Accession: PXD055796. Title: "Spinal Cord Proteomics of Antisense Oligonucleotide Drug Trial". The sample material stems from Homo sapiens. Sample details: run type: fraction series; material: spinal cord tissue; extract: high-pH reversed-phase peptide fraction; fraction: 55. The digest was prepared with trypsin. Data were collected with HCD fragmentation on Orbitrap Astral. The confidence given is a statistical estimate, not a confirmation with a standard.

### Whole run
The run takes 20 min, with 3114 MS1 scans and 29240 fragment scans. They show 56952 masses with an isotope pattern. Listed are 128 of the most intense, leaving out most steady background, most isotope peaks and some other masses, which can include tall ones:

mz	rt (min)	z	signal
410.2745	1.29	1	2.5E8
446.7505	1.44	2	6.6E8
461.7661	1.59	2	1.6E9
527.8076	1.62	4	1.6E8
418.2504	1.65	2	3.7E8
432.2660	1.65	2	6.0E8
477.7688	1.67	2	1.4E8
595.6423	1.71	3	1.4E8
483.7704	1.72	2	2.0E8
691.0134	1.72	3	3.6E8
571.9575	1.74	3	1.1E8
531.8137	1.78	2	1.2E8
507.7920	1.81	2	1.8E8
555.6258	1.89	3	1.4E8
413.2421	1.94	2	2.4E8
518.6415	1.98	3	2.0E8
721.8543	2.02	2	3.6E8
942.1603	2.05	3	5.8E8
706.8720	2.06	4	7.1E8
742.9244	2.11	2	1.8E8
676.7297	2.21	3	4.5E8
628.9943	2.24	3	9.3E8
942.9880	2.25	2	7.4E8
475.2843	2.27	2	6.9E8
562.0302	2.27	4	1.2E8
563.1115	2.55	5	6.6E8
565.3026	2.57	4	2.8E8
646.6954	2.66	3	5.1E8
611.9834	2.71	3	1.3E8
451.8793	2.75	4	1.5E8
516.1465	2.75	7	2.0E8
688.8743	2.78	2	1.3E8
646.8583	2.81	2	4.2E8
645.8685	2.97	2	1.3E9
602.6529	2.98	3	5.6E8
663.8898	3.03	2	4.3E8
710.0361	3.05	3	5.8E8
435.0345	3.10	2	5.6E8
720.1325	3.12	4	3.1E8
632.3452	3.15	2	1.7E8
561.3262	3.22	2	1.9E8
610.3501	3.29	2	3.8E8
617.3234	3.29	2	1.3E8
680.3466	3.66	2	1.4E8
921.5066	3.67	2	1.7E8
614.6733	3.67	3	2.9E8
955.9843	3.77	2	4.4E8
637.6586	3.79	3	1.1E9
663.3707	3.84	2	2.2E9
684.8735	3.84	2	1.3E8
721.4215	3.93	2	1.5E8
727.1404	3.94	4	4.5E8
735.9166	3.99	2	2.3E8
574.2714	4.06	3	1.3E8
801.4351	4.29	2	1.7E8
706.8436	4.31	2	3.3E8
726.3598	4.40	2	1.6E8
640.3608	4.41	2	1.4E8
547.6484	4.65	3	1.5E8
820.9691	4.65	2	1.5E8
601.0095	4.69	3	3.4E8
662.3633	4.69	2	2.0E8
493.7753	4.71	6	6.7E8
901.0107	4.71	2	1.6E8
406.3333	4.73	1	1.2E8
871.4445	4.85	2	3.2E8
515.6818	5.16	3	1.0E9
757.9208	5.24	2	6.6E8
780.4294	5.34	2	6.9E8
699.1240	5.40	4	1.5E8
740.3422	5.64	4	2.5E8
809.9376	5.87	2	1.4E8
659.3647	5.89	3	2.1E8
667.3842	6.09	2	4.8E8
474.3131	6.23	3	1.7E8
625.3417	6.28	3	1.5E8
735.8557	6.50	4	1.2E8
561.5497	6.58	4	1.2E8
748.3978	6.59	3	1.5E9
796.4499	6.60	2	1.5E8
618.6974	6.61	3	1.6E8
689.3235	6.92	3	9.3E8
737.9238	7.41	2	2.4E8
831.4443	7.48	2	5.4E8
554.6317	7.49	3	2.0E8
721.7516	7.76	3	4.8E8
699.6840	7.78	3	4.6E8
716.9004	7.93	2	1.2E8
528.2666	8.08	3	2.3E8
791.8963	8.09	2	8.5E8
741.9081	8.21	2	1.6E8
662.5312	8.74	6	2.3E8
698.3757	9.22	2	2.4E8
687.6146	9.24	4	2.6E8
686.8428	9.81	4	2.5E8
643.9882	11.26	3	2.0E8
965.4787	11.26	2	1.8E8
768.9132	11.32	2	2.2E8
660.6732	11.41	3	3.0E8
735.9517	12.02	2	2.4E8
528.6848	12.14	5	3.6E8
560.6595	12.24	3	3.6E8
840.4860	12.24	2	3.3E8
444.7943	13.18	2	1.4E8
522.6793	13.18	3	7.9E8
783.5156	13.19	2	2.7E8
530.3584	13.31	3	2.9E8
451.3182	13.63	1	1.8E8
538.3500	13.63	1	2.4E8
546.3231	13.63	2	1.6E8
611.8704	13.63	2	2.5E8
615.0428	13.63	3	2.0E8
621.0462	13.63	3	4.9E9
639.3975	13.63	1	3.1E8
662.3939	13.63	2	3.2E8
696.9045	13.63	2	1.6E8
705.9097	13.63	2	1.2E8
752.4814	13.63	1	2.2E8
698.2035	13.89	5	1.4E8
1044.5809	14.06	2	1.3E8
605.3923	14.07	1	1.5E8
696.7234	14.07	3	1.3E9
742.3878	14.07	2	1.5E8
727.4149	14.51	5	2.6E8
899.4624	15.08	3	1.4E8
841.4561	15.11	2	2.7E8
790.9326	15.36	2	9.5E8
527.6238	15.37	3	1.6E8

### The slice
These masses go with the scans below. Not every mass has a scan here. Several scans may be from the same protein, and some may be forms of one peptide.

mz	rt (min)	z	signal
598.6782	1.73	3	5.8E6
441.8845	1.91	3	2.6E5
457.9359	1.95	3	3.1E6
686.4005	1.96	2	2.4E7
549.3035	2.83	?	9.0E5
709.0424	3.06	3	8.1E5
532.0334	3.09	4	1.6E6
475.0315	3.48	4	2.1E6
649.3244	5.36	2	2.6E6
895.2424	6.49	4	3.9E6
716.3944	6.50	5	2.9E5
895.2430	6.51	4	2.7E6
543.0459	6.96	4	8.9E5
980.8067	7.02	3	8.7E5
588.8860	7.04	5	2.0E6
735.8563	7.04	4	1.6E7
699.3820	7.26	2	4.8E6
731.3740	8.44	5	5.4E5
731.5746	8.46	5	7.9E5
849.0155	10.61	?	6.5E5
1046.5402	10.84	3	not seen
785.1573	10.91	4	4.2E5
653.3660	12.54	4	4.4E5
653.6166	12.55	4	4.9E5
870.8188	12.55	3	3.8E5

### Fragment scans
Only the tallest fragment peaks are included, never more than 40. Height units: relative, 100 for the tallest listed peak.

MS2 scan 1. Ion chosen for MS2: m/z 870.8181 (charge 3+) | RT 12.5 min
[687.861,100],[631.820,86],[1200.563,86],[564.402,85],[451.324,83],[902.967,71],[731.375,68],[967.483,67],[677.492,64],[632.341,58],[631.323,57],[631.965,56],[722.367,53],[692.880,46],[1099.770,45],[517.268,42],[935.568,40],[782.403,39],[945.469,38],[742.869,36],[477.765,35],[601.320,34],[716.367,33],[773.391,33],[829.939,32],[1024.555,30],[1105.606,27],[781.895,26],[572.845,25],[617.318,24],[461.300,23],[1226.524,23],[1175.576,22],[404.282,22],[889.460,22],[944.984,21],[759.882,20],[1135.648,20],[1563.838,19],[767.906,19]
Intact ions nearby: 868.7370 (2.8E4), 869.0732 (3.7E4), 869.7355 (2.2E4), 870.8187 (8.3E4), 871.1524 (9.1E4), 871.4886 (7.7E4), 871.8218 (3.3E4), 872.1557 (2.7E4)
Peptide: [+304.2071]-ERGEEQVELSTIEELIK[+304.2071] (prob. 99%)
Protein: Phospholipid transfer protein C2CD2L (C2CD2L, O14523)
Matched peaks:
| m/z | ion |
|---|---|
| 687.861 | b_9++ |
| 631.820 | b_8++ isotope |
| 564.402 | y_2 |
| 451.324 | y_1 |
| 902.967 | b_13++ |
| 731.375 | b_10++ |
| 967.483 | b_14++ |
| 677.492 | y_3 |
| 631.323 | b_8++ |
| 722.367 | b_10-H2O++ |
| 517.268 | b_6++ |
| 935.568 | y_5 |
| 782.403 | b_11++ isotope |
| 773.391 | b_11-NH3++ |
| 829.939 | b_12-NH3++ |
| 781.895 | b_11++ |

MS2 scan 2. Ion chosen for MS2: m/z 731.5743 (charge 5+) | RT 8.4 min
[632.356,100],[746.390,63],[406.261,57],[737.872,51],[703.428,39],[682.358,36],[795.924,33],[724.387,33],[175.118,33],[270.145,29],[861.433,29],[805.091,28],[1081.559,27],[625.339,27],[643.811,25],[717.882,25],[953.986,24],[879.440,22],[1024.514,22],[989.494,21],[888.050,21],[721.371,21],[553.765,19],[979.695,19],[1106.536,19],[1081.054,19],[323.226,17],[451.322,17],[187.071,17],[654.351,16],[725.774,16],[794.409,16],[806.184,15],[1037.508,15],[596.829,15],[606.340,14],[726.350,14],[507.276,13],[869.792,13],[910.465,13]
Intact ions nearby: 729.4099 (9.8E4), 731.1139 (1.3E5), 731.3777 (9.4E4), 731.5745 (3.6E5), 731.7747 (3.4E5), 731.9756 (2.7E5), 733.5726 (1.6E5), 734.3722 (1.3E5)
Peptide: [+304.2071]-DSVDSAGTSPTAVLAAGEEVGAGGGPGGGRPGAGTPLR selected as M+1 (prob. 90%)
Protein: Tumor protein p63-regulated gene 1-like protein (TPRG1L, Q5T0D9)
Matched peaks:
| m/z | ion |
|---|---|
| 746.390 | y_18++ |
| 737.872 | y_18-NH3++ |
| 682.358 | y_16++ |
| 795.924 | y_19++ |
| 175.118 | y_1 |
| 270.145 | internal-PTA |
| 861.433 | b_6-H2O |
| 1081.559 | y_25++ isotope |
| 625.339 | y_14++ |
| 717.882 | y_17++ |
| 879.440 | b_6 |
| 1024.514 | y_24++ |
| 721.371 | b_4 |
| 1081.054 | y_25++ |
| 187.071 | internal-GE |
| 654.351 | y_7-NH3 |
| 1037.508 | b_8 |
| 596.829 | y_13++ |
| 606.340 | b_3 |
| 507.276 | b_2 |

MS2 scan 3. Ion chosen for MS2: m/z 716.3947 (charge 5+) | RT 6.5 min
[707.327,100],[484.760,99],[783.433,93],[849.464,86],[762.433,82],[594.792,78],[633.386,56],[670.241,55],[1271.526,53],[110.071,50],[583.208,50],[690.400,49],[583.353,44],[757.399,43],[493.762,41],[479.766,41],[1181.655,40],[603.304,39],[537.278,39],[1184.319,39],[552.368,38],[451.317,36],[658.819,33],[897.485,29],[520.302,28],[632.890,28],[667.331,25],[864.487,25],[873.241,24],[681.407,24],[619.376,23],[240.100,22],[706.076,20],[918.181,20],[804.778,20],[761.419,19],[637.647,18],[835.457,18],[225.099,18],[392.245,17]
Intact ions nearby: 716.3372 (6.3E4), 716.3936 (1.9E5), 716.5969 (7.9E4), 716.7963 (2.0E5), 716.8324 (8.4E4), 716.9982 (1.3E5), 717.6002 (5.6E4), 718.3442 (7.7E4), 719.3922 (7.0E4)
Peptide: [+304.2071]-K[+304.2071]EDIAVN[+0.9840]GEVEGK[+304.2071]EEVEQETK[+304.2071] (prob. 98%)
Protein: Neurofilament medium polypeptide (NEFM, P07197)
Matched peaks:
| m/z | ion |
|---|---|
| 783.433 | b_9++ |
| 690.400 | b_7++ |
| 583.353 | b_5++ |
| 552.368 | y_2 |
| 451.317 | y_1 |
| 897.485 | b_11++ |
| 632.890 | b_6++ |
| 864.487 | y_9++ |
| 681.407 | y_3 |
| 804.778 | b_14+++ |

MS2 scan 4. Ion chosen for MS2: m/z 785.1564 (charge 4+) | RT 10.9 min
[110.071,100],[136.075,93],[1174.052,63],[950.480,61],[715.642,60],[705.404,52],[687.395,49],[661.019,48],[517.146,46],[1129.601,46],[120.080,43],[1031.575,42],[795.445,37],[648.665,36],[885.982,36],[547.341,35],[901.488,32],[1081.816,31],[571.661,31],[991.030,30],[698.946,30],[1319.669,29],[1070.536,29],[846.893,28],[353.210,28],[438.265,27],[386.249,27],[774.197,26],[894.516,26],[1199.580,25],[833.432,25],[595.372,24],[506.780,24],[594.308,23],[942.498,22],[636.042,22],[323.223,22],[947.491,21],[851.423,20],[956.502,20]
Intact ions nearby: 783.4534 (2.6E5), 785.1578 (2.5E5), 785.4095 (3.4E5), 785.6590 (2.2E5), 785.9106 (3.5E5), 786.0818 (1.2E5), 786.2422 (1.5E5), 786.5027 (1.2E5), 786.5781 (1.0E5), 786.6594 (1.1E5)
Peptide: [+304.2071]-LEASYSDSPPGEEDLLVHVAEGSK[+304.2071] (prob. 90%)
Protein: Autophagy-related protein 9A (ATG9A, Q7Z3C6)
Matched peaks:
| m/z | ion |
|---|---|
| 110.071 | imm. H |
| 136.075 | imm. Y |
| 705.404 | b_4 |
| 687.395 | b_4-H2O |
| 661.019 | y_16+++ |
| 1031.575 | y_7 |
| 795.445 | y_5 |
| 547.341 | b_2 |
| 991.030 | y_16++ |
| 1070.536 | b_7 |
| 894.516 | y_6 |
| 595.372 | y_3 |
| 942.498 | y_15++ |

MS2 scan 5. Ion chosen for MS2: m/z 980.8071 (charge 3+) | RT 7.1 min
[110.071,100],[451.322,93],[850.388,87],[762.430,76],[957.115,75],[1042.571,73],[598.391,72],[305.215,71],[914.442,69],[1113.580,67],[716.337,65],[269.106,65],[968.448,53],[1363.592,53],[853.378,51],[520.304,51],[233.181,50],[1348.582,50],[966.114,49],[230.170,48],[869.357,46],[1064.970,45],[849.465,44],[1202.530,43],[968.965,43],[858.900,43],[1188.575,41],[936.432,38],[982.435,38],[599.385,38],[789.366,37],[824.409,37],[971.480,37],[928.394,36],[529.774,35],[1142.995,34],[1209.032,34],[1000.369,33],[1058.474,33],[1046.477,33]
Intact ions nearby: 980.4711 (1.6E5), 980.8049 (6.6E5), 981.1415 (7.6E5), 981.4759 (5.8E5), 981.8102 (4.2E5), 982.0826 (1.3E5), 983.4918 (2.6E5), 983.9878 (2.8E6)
Peptide: [+304.2071]-SQLESHSDQN[+0.9840]MHQAEEWFK[+304.2071] (prob. 90%); [+304.2071]-SQLESHSDQ[+0.9840]NMHQAEEWFK[+304.2071] (prob. 10%)
The peaks do not settle the modification site.
Protein: Neurofilament medium polypeptide (NEFM, P07197)
Matched peaks (first sequence):
| m/z | ion |
|---|---|
| 110.071 | imm. H |
| 451.322 | y_1 |
| 850.388 | b_12++ |
| 762.430 | b_4 |
| 598.391 | y_2 |
| 305.215 | cleaved tag |
| 1113.580 | y_6 |
| 716.337 | b_10++ |
| 269.106 | internal-MH |
| 520.304 | b_2 |
| 849.465 | b_5 |
| 1202.530 | y_17-NH3++ |
| 1188.575 | b_8 |
| 1046.477 | y_14++ |

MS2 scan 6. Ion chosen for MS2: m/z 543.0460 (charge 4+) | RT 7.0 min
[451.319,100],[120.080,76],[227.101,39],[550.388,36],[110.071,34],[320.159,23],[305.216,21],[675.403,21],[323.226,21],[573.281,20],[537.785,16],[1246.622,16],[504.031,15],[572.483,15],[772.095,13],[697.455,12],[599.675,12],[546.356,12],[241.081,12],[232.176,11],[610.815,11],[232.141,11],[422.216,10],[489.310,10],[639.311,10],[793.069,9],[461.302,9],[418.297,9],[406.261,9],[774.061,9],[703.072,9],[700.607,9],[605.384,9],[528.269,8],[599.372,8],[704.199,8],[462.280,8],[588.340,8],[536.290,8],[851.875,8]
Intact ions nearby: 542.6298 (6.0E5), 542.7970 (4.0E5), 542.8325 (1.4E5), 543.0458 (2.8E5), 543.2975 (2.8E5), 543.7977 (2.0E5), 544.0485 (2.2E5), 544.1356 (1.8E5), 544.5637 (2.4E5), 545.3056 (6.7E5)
Peptide: [+304.2071]-LQEEQENAPEFVK[+304.2071] (prob. 99%)
Protein: Protein FAM107B (FAM107B, Q9H098)
Matched peaks:
| m/z | ion |
|---|---|
| 451.319 | y_1 |
| 120.080 | imm. F |
| 227.101 | internal-PE |
| 550.388 | y_2 |
| 305.216 | cleaved tag |
| 675.403 | b_3 |
| 1246.622 | b_8 |
| 697.455 | y_3 |
| 546.356 | b_2 |
| 418.297 | b_1 |
| 462.280 | y_5++ |

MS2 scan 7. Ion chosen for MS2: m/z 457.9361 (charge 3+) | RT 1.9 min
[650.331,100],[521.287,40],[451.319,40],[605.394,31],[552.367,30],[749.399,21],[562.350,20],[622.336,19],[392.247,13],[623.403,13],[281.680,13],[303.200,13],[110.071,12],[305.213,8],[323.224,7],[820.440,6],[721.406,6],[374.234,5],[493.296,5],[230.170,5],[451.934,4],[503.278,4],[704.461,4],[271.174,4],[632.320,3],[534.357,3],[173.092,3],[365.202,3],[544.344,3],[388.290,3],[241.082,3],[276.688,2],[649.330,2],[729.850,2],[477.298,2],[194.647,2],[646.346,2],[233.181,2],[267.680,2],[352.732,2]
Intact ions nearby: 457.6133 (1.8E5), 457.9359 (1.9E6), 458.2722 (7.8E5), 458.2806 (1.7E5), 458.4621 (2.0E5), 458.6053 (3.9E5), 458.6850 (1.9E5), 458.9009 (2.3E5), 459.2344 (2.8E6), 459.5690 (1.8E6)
Peptide: [+304.2071]-SEEVATK[+304.2071] (prob. 99%)
Protein: Neurofilament medium polypeptide (NEFM, P07197)
Matched peaks:
| m/z | ion |
|---|---|
| 650.331 | b_3 |
| 521.287 | b_2 |
| 451.319 | y_1 |
| 605.394 | y_3-H2O |
| 552.367 | y_2 |
| 749.399 | b_4 |
| 622.336 | a_3 |
| 392.247 | b_1 |
| 623.403 | y_3 |
| 303.200 | y_3-H2O++ |
| 305.213 | cleaved tag |
| 820.440 | b_5 |
| 721.406 | a_4 |
| 493.296 | a_2 |
| 451.934 | precursor-H2O+++ |
| 503.278 | b_2-H2O |
| 704.461 | y_4-H2O |
| 632.320 | b_3-H2O |
| 534.357 | y_2-H2O |
| 173.092 | internal-AT |
| 276.688 | y_2++ |
| 267.680 | y_2-H2O++ |
| 352.732 | y_4-H2O++ |

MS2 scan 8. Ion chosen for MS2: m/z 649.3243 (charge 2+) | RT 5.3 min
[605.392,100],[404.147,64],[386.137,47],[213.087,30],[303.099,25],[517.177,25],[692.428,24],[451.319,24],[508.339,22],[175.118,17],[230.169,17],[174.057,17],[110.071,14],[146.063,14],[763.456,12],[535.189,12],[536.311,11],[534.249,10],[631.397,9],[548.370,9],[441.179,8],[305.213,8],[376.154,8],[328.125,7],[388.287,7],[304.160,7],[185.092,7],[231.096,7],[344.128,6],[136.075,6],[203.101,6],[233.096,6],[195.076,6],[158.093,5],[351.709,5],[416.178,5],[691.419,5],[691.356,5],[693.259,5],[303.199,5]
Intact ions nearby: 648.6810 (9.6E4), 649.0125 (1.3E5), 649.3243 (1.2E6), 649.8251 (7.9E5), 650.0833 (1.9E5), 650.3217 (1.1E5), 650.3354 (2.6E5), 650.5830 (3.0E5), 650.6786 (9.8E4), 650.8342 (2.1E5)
Peptide: [+42.0106]-METMASPGK[+304.2071] (prob. 99%)
Protein: Importin subunit alpha-7 (KPNA6, O60684)
Matched peaks:
| m/z | ion |
|---|---|
| 605.392 | y_3 |
| 404.147 | b_3 |
| 386.137 | b_3-H2O |
| 213.087 | internal-ET-H2O |
| 303.099 | b_2 |
| 517.177 | b_4-H2O |
| 692.428 | y_4 |
| 451.319 | y_1 |
| 508.339 | y_2 |
| 174.057 | b_1 |
| 146.063 | a_1 |
| 763.456 | y_5 |
| 535.189 | b_4 |
| 305.213 | cleaved tag |
| 376.154 | a_3 |
| 185.092 | internal-SP |
| 231.096 | internal-ET |
| 203.101 | internal-ET-CO |
| 233.096 | internal-TM |
| 693.259 | b_6 |

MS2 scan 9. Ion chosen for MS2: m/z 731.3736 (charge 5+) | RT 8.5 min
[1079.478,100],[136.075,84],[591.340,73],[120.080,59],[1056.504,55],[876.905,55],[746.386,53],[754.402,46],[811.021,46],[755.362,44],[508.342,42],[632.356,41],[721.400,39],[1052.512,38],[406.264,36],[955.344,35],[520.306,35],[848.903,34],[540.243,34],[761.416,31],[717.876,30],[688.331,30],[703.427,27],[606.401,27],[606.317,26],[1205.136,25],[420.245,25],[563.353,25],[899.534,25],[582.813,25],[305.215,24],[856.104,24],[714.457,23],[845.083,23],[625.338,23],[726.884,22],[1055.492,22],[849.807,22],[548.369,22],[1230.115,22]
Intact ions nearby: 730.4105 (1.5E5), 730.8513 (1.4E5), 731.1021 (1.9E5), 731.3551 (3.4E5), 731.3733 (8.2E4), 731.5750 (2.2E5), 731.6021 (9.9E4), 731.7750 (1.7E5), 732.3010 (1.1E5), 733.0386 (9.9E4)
Peptide: [+304.2071]-DSVDSAGTSPTAVLAAGEEVGAGGGPGGGRPGAGTPLR (prob. 60%); another sequence or form (prob. 40%)
Protein: Tumor protein p63-regulated gene 1-like protein (TPRG1L, Q5T0D9), if the peptide is right
Matched peaks:
| m/z | ion |
|---|---|
| 746.386 | y_18++ |
| 717.876 | y_17++ |
| 420.245 | b_1 |
| 305.215 | cleaved tag |
| 625.338 | y_14++ |

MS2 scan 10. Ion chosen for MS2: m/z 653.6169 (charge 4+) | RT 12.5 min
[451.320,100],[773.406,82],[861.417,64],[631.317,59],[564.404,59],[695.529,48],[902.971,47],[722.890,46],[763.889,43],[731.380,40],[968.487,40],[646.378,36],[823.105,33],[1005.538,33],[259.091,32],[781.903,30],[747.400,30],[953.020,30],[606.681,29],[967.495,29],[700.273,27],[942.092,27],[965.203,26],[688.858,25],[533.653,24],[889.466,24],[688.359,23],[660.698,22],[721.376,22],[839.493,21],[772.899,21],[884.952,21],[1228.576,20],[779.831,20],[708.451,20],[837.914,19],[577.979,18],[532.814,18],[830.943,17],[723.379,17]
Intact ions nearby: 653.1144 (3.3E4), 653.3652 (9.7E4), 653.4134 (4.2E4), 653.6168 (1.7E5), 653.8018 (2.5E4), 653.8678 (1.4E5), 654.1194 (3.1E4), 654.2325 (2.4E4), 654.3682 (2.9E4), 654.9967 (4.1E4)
Peptide: [+304.2071]-ERGEEQVELSTIEELIK[+304.2071] selected as M+1 (prob. 90%)
Protein: Phospholipid transfer protein C2CD2L (C2CD2L, O14523)
Matched peaks:
| m/z | ion |
|---|---|
| 451.320 | y_1 |
| 773.406 | b_11-H2O++ isotope |
| 631.317 | b_8++ |
| 564.404 | y_2 |
| 902.971 | b_13++ |
| 731.380 | b_10++ |
| 781.903 | b_11++ |
| 967.495 | b_14++ |
| 772.899 | b_11-H2O++ |

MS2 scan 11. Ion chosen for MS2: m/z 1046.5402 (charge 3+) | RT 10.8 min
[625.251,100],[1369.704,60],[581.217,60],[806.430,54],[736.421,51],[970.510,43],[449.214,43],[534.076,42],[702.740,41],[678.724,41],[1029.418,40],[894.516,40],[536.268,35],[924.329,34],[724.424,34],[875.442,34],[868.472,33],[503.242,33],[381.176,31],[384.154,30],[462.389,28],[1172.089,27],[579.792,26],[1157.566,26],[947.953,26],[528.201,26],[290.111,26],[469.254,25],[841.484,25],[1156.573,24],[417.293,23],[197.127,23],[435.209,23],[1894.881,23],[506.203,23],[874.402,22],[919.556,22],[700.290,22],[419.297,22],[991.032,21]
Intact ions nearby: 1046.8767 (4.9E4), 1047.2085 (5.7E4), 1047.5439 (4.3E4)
Peptide: [+304.2071]-LEASYSDSPPGEEDLLVHVAEGSK[+304.2071] (prob. 90%)
Protein: Autophagy-related protein 9A (ATG9A, Q7Z3C6)
Matched peaks:
| m/z | ion |
|---|---|
| 736.421 | y_11++ |
| 894.516 | y_6 |
| 724.424 | y_4 |
| 868.472 | b_5 |
| 1172.089 | b_19++ |
| 1157.566 | b_8 |
| 1894.881 | b_15 |
| 991.032 | y_16++ |

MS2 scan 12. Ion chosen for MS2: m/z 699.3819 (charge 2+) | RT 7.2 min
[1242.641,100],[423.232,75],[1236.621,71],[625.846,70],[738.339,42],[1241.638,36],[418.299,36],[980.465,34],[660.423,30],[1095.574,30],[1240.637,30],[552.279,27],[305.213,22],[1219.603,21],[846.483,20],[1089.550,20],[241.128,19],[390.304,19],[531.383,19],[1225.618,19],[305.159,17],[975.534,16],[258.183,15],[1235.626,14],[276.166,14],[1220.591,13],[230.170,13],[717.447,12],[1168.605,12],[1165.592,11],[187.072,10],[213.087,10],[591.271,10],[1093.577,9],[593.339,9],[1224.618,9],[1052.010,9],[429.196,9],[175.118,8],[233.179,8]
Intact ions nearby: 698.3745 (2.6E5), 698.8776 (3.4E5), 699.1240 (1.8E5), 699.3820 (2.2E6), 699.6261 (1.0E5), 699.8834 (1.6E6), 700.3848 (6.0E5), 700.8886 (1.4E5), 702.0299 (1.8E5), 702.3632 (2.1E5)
Peptide: [+304.2071]-LLEGEETRF (prob. 99%)
Protein: Neurofilament medium polypeptide (NEFM, P07197) (or a close relative)
Matched peaks:
| m/z | ion |
|---|---|
| 423.232 | y_3 |
| 738.339 | y_6 |
| 418.299 | b_1 |
| 980.465 | y_8 |
| 660.423 | b_3 |
| 552.279 | y_4 |
| 305.213 | cleaved tag |
| 846.483 | b_5 |
| 390.304 | a_1 |
| 531.383 | b_2 |
| 305.159 | y_2-NH3 |
| 975.534 | b_6 |
| 717.447 | b_4 |
| 429.196 | internal-LEGE |

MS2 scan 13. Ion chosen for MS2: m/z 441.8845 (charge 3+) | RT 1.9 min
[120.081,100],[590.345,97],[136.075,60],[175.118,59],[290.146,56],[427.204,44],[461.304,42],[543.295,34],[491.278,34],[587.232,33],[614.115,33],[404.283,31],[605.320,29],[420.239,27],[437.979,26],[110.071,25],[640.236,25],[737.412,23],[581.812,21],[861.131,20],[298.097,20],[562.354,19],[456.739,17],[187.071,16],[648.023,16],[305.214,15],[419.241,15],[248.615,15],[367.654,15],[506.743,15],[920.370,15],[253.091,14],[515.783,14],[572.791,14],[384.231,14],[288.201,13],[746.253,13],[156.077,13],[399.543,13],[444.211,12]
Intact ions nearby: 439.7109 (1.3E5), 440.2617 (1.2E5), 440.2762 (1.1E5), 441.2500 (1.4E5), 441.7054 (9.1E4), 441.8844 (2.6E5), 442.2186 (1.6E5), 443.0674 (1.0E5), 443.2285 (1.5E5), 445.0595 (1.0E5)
Peptide: [+304.2071]-VGEFC[+57.0215]HN[+0.9840]R (prob. 99%)
Protein: Ubiquitin-like modifier-activating enzyme 1 (UBA1, P22314)
Matched peaks:
| m/z | ion |
|---|---|
| 120.081 | imm. F |
| 590.345 | b_3 |
| 175.118 | y_1 |
| 290.146 | y_2 |
| 427.204 | y_3 |
| 461.304 | b_2 |
| 587.232 | y_4 |
| 404.283 | b_1 |
| 110.071 | imm. H |
| 737.412 | b_4 |
| 298.097 | internal-C[+57.0215]H |
| 562.354 | a_3 |
| 187.071 | internal-GE |
| 305.214 | cleaved tag |
| 367.654 | y_5++ |
| 920.370 | y_7 |
| 253.091 | internal-HN[+0.9840] |

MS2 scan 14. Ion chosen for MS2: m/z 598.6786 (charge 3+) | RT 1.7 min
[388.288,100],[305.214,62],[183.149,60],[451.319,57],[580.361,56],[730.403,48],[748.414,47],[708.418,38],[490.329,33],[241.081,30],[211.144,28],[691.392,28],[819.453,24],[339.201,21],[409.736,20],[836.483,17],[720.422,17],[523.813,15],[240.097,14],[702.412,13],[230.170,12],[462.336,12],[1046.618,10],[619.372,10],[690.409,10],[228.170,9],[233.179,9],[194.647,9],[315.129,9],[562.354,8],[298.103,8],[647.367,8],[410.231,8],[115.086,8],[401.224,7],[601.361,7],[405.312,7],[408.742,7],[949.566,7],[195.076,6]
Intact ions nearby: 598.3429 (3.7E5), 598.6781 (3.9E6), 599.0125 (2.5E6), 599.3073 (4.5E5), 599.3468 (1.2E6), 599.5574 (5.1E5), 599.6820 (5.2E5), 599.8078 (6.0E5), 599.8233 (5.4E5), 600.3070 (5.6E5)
Peptide: EEGK[+304.2071]PLQQEK[+304.2071] (prob. 99%)
Protein: Neurofilament medium polypeptide (NEFM, P07197)
Matched peaks:
| m/z | ion |
|---|---|
| 305.214 | cleaved tag |
| 183.149 | internal-PL-CO |
| 451.319 | y_1 |
| 580.361 | y_2 |
| 730.403 | b_4-H2O |
| 748.414 | b_4 |
| 708.418 | y_3 |
| 490.329 | internal-GK[+304.2071] |
| 241.081 | b_2-H2O |
| 211.144 | internal-PL |
| 691.392 | y_3-NH3 |
| 819.453 | y_4-NH3 |
| 339.201 | internal-PLQ |
| 409.736 | y_4-H2O++ |
| 836.483 | y_4 |
| 720.422 | a_4 |
| 523.813 | y_6++ |
| 462.336 | internal-GK[+304.2071]-CO |
| 1046.618 | y_6 |
| 619.372 | internal-EGK[+304.2071] |
| 690.409 | y_3-H2O |
| 562.354 | y_2-H2O |
| 298.103 | b_3-H2O |
| 410.231 | y_4-NH3++ |
| 601.361 | internal-EGK[+304.2071]-H2O |
| 949.566 | y_5 |

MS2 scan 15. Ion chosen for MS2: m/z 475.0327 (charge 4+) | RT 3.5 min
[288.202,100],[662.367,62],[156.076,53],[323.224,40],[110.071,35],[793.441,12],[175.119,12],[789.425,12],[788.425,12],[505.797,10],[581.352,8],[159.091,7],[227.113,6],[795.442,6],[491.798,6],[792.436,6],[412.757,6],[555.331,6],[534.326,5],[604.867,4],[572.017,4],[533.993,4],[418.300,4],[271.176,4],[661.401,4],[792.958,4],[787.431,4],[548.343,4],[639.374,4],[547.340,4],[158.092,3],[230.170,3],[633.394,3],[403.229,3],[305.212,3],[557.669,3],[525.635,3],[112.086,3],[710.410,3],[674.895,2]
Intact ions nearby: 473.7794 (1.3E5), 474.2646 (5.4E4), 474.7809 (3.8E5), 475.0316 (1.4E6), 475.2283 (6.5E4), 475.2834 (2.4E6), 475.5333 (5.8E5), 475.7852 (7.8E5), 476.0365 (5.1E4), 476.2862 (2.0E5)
Peptide: [+304.2071]-DLEAALRSHRRLR (prob. 55%); another sequence or form (prob. 45%)
Protein: Prolyl 3-hydroxylase 2 (P3H2, Q8IVL5), if the peptide is right
Matched peaks:
| m/z | ion |
|---|---|
| 288.202 | y_2 |
| 662.367 | b_3 |
| 110.071 | imm. H |
| 175.119 | y_1 |
| 271.176 | y_2-NH3 |
| 547.340 | y_8++ |
| 158.092 | y_1-NH3 |
| 305.212 | cleaved tag |
| 112.086 | imm. R-NH3 |

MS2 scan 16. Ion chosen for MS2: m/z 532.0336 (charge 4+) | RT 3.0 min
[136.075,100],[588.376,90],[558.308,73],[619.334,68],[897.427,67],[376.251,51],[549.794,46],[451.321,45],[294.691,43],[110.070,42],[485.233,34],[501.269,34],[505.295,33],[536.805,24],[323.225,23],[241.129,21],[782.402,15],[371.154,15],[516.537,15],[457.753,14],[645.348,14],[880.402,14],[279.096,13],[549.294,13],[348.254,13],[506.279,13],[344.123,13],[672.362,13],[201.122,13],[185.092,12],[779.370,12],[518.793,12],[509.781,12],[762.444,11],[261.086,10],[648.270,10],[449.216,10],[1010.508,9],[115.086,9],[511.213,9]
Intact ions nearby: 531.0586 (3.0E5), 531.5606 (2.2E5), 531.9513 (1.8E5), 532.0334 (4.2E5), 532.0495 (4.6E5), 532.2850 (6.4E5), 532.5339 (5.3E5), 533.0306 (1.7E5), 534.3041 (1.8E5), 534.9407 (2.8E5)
Peptide: [+304.2071]-AENYDIPSADR[+0.9840]HK[+304.2071] (prob. 85%); another sequence or form (prob. 15%)
Protein: Ubiquitin-like modifier-activating enzyme 1 (UBA1, P22314)
Matched peaks:
| m/z | ion |
|---|---|
| 136.075 | imm. Y |
| 588.376 | y_2 |
| 558.308 | y_7++ |
| 619.334 | b_3 |
| 897.427 | b_5 |
| 376.251 | b_1 |
| 549.794 | y_7-NH3++ |
| 451.321 | y_1 |
| 294.691 | y_2++ |
| 110.070 | imm. H |
| 501.269 | y_6-NH3++ |
| 505.295 | b_2 |
| 782.402 | b_4 |
| 371.154 | internal-PSAD |
| 457.753 | y_5-NH3++ |
| 880.402 | b_5-NH3 |
| 279.096 | internal-YD |
| 348.254 | a_1 |
| 672.362 | y_9++ |
| 185.092 | internal-PS |
| 509.781 | y_6++ |
| 1010.508 | b_6 |

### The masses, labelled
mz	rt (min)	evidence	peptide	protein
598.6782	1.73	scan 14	EEGK[+304.2071]PLQQEK[+304.2071]	NEFM
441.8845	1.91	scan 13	[+304.2071]-VGEFC[+57.0215]HN[+0.9840]R	UBA1
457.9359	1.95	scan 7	[+304.2071]-SEEVATK[+304.2071]	NEFM
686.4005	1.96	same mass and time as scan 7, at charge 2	[+304.2071]-SEEVATK[+304.2071]	NEFM
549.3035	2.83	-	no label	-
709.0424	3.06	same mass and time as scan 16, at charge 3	[+304.2071]-AENYDIPSADR[+0.9840]HK[+304.2071]	UBA1
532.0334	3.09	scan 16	[+304.2071]-AENYDIPSADR[+0.9840]HK[+304.2071]	UBA1
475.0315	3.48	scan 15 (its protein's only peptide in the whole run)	[+304.2071]-DLEAALRSHRRLR (uncertain)	P3H2, if the peptide is right (rests on one peptide)
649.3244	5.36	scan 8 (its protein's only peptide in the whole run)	[+42.0106]-METMASPGK[+304.2071]	KPNA6 (rests on one peptide)
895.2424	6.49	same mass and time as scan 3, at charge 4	[+304.2071]-K[+304.2071]EDIAVN[+0.9840]GEVEGK[+304.2071]EEVEQETK[+304.2071]	NEFM
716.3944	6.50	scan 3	[+304.2071]-K[+304.2071]EDIAVN[+0.9840]GEVEGK[+304.2071]EEVEQETK[+304.2071]	NEFM
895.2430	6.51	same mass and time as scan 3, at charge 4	[+304.2071]-K[+304.2071]EDIAVN[+0.9840]GEVEGK[+304.2071]EEVEQETK[+304.2071]	NEFM
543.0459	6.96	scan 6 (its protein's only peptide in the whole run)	[+304.2071]-LQEEQENAPEFVK[+304.2071]	FAM107B (rests on one peptide)
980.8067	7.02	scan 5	[+304.2071]-SQLESHSDQN[+0.9840]MHQAEEWFK[+304.2071] (site uncertain)	NEFM
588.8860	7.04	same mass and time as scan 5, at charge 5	[+304.2071]-SQLESHSDQN[+0.9840]MHQAEEWFK[+304.2071] (site uncertain)	NEFM
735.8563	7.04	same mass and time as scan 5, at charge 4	[+304.2071]-SQLESHSDQN[+0.9840]MHQAEEWFK[+304.2071] (site uncertain)	NEFM
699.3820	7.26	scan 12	[+304.2071]-LLEGEETRF	NEFM (or a close relative)
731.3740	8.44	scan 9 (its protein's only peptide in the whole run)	[+304.2071]-DSVDSAGTSPTAVLAAGEEVGAGGGPGGGRPGAGTPLR (uncertain)	TPRG1L, if the peptide is right (rests on one peptide)
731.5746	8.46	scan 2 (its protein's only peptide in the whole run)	[+304.2071]-DSVDSAGTSPTAVLAAGEEVGAGGGPGGGRPGAGTPLR selected as M+1	TPRG1L (rests on one peptide)
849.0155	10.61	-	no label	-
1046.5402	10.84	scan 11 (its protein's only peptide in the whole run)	[+304.2071]-LEASYSDSPPGEEDLLVHVAEGSK[+304.2071]	ATG9A (rests on one peptide)
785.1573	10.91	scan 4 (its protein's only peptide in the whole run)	[+304.2071]-LEASYSDSPPGEEDLLVHVAEGSK[+304.2071]	ATG9A (rests on one peptide)
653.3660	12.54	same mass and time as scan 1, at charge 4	[+304.2071]-ERGEEQVELSTIEELIK[+304.2071]	C2CD2L
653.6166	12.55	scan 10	[+304.2071]-ERGEEQVELSTIEELIK[+304.2071] selected as M+1	C2CD2L
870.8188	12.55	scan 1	[+304.2071]-ERGEEQVELSTIEELIK[+304.2071]	C2CD2L

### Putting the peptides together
- Scans 3, 5, 7, 12 and 14: 5 peptides of Neurofilament medium polypeptide (NEFM, P07197). These scans cover residues 275-293, 404-412, 592-598, 763-772 and 797-817 of its 916 residues. 1 of the peptides could also come from a close relative.
- Scans 13 and 16: 2 peptides of Ubiquitin-like modifier-activating enzyme 1 (UBA1, P22314). These scans cover residues 175-182 and 870-882 of its 1058 residues.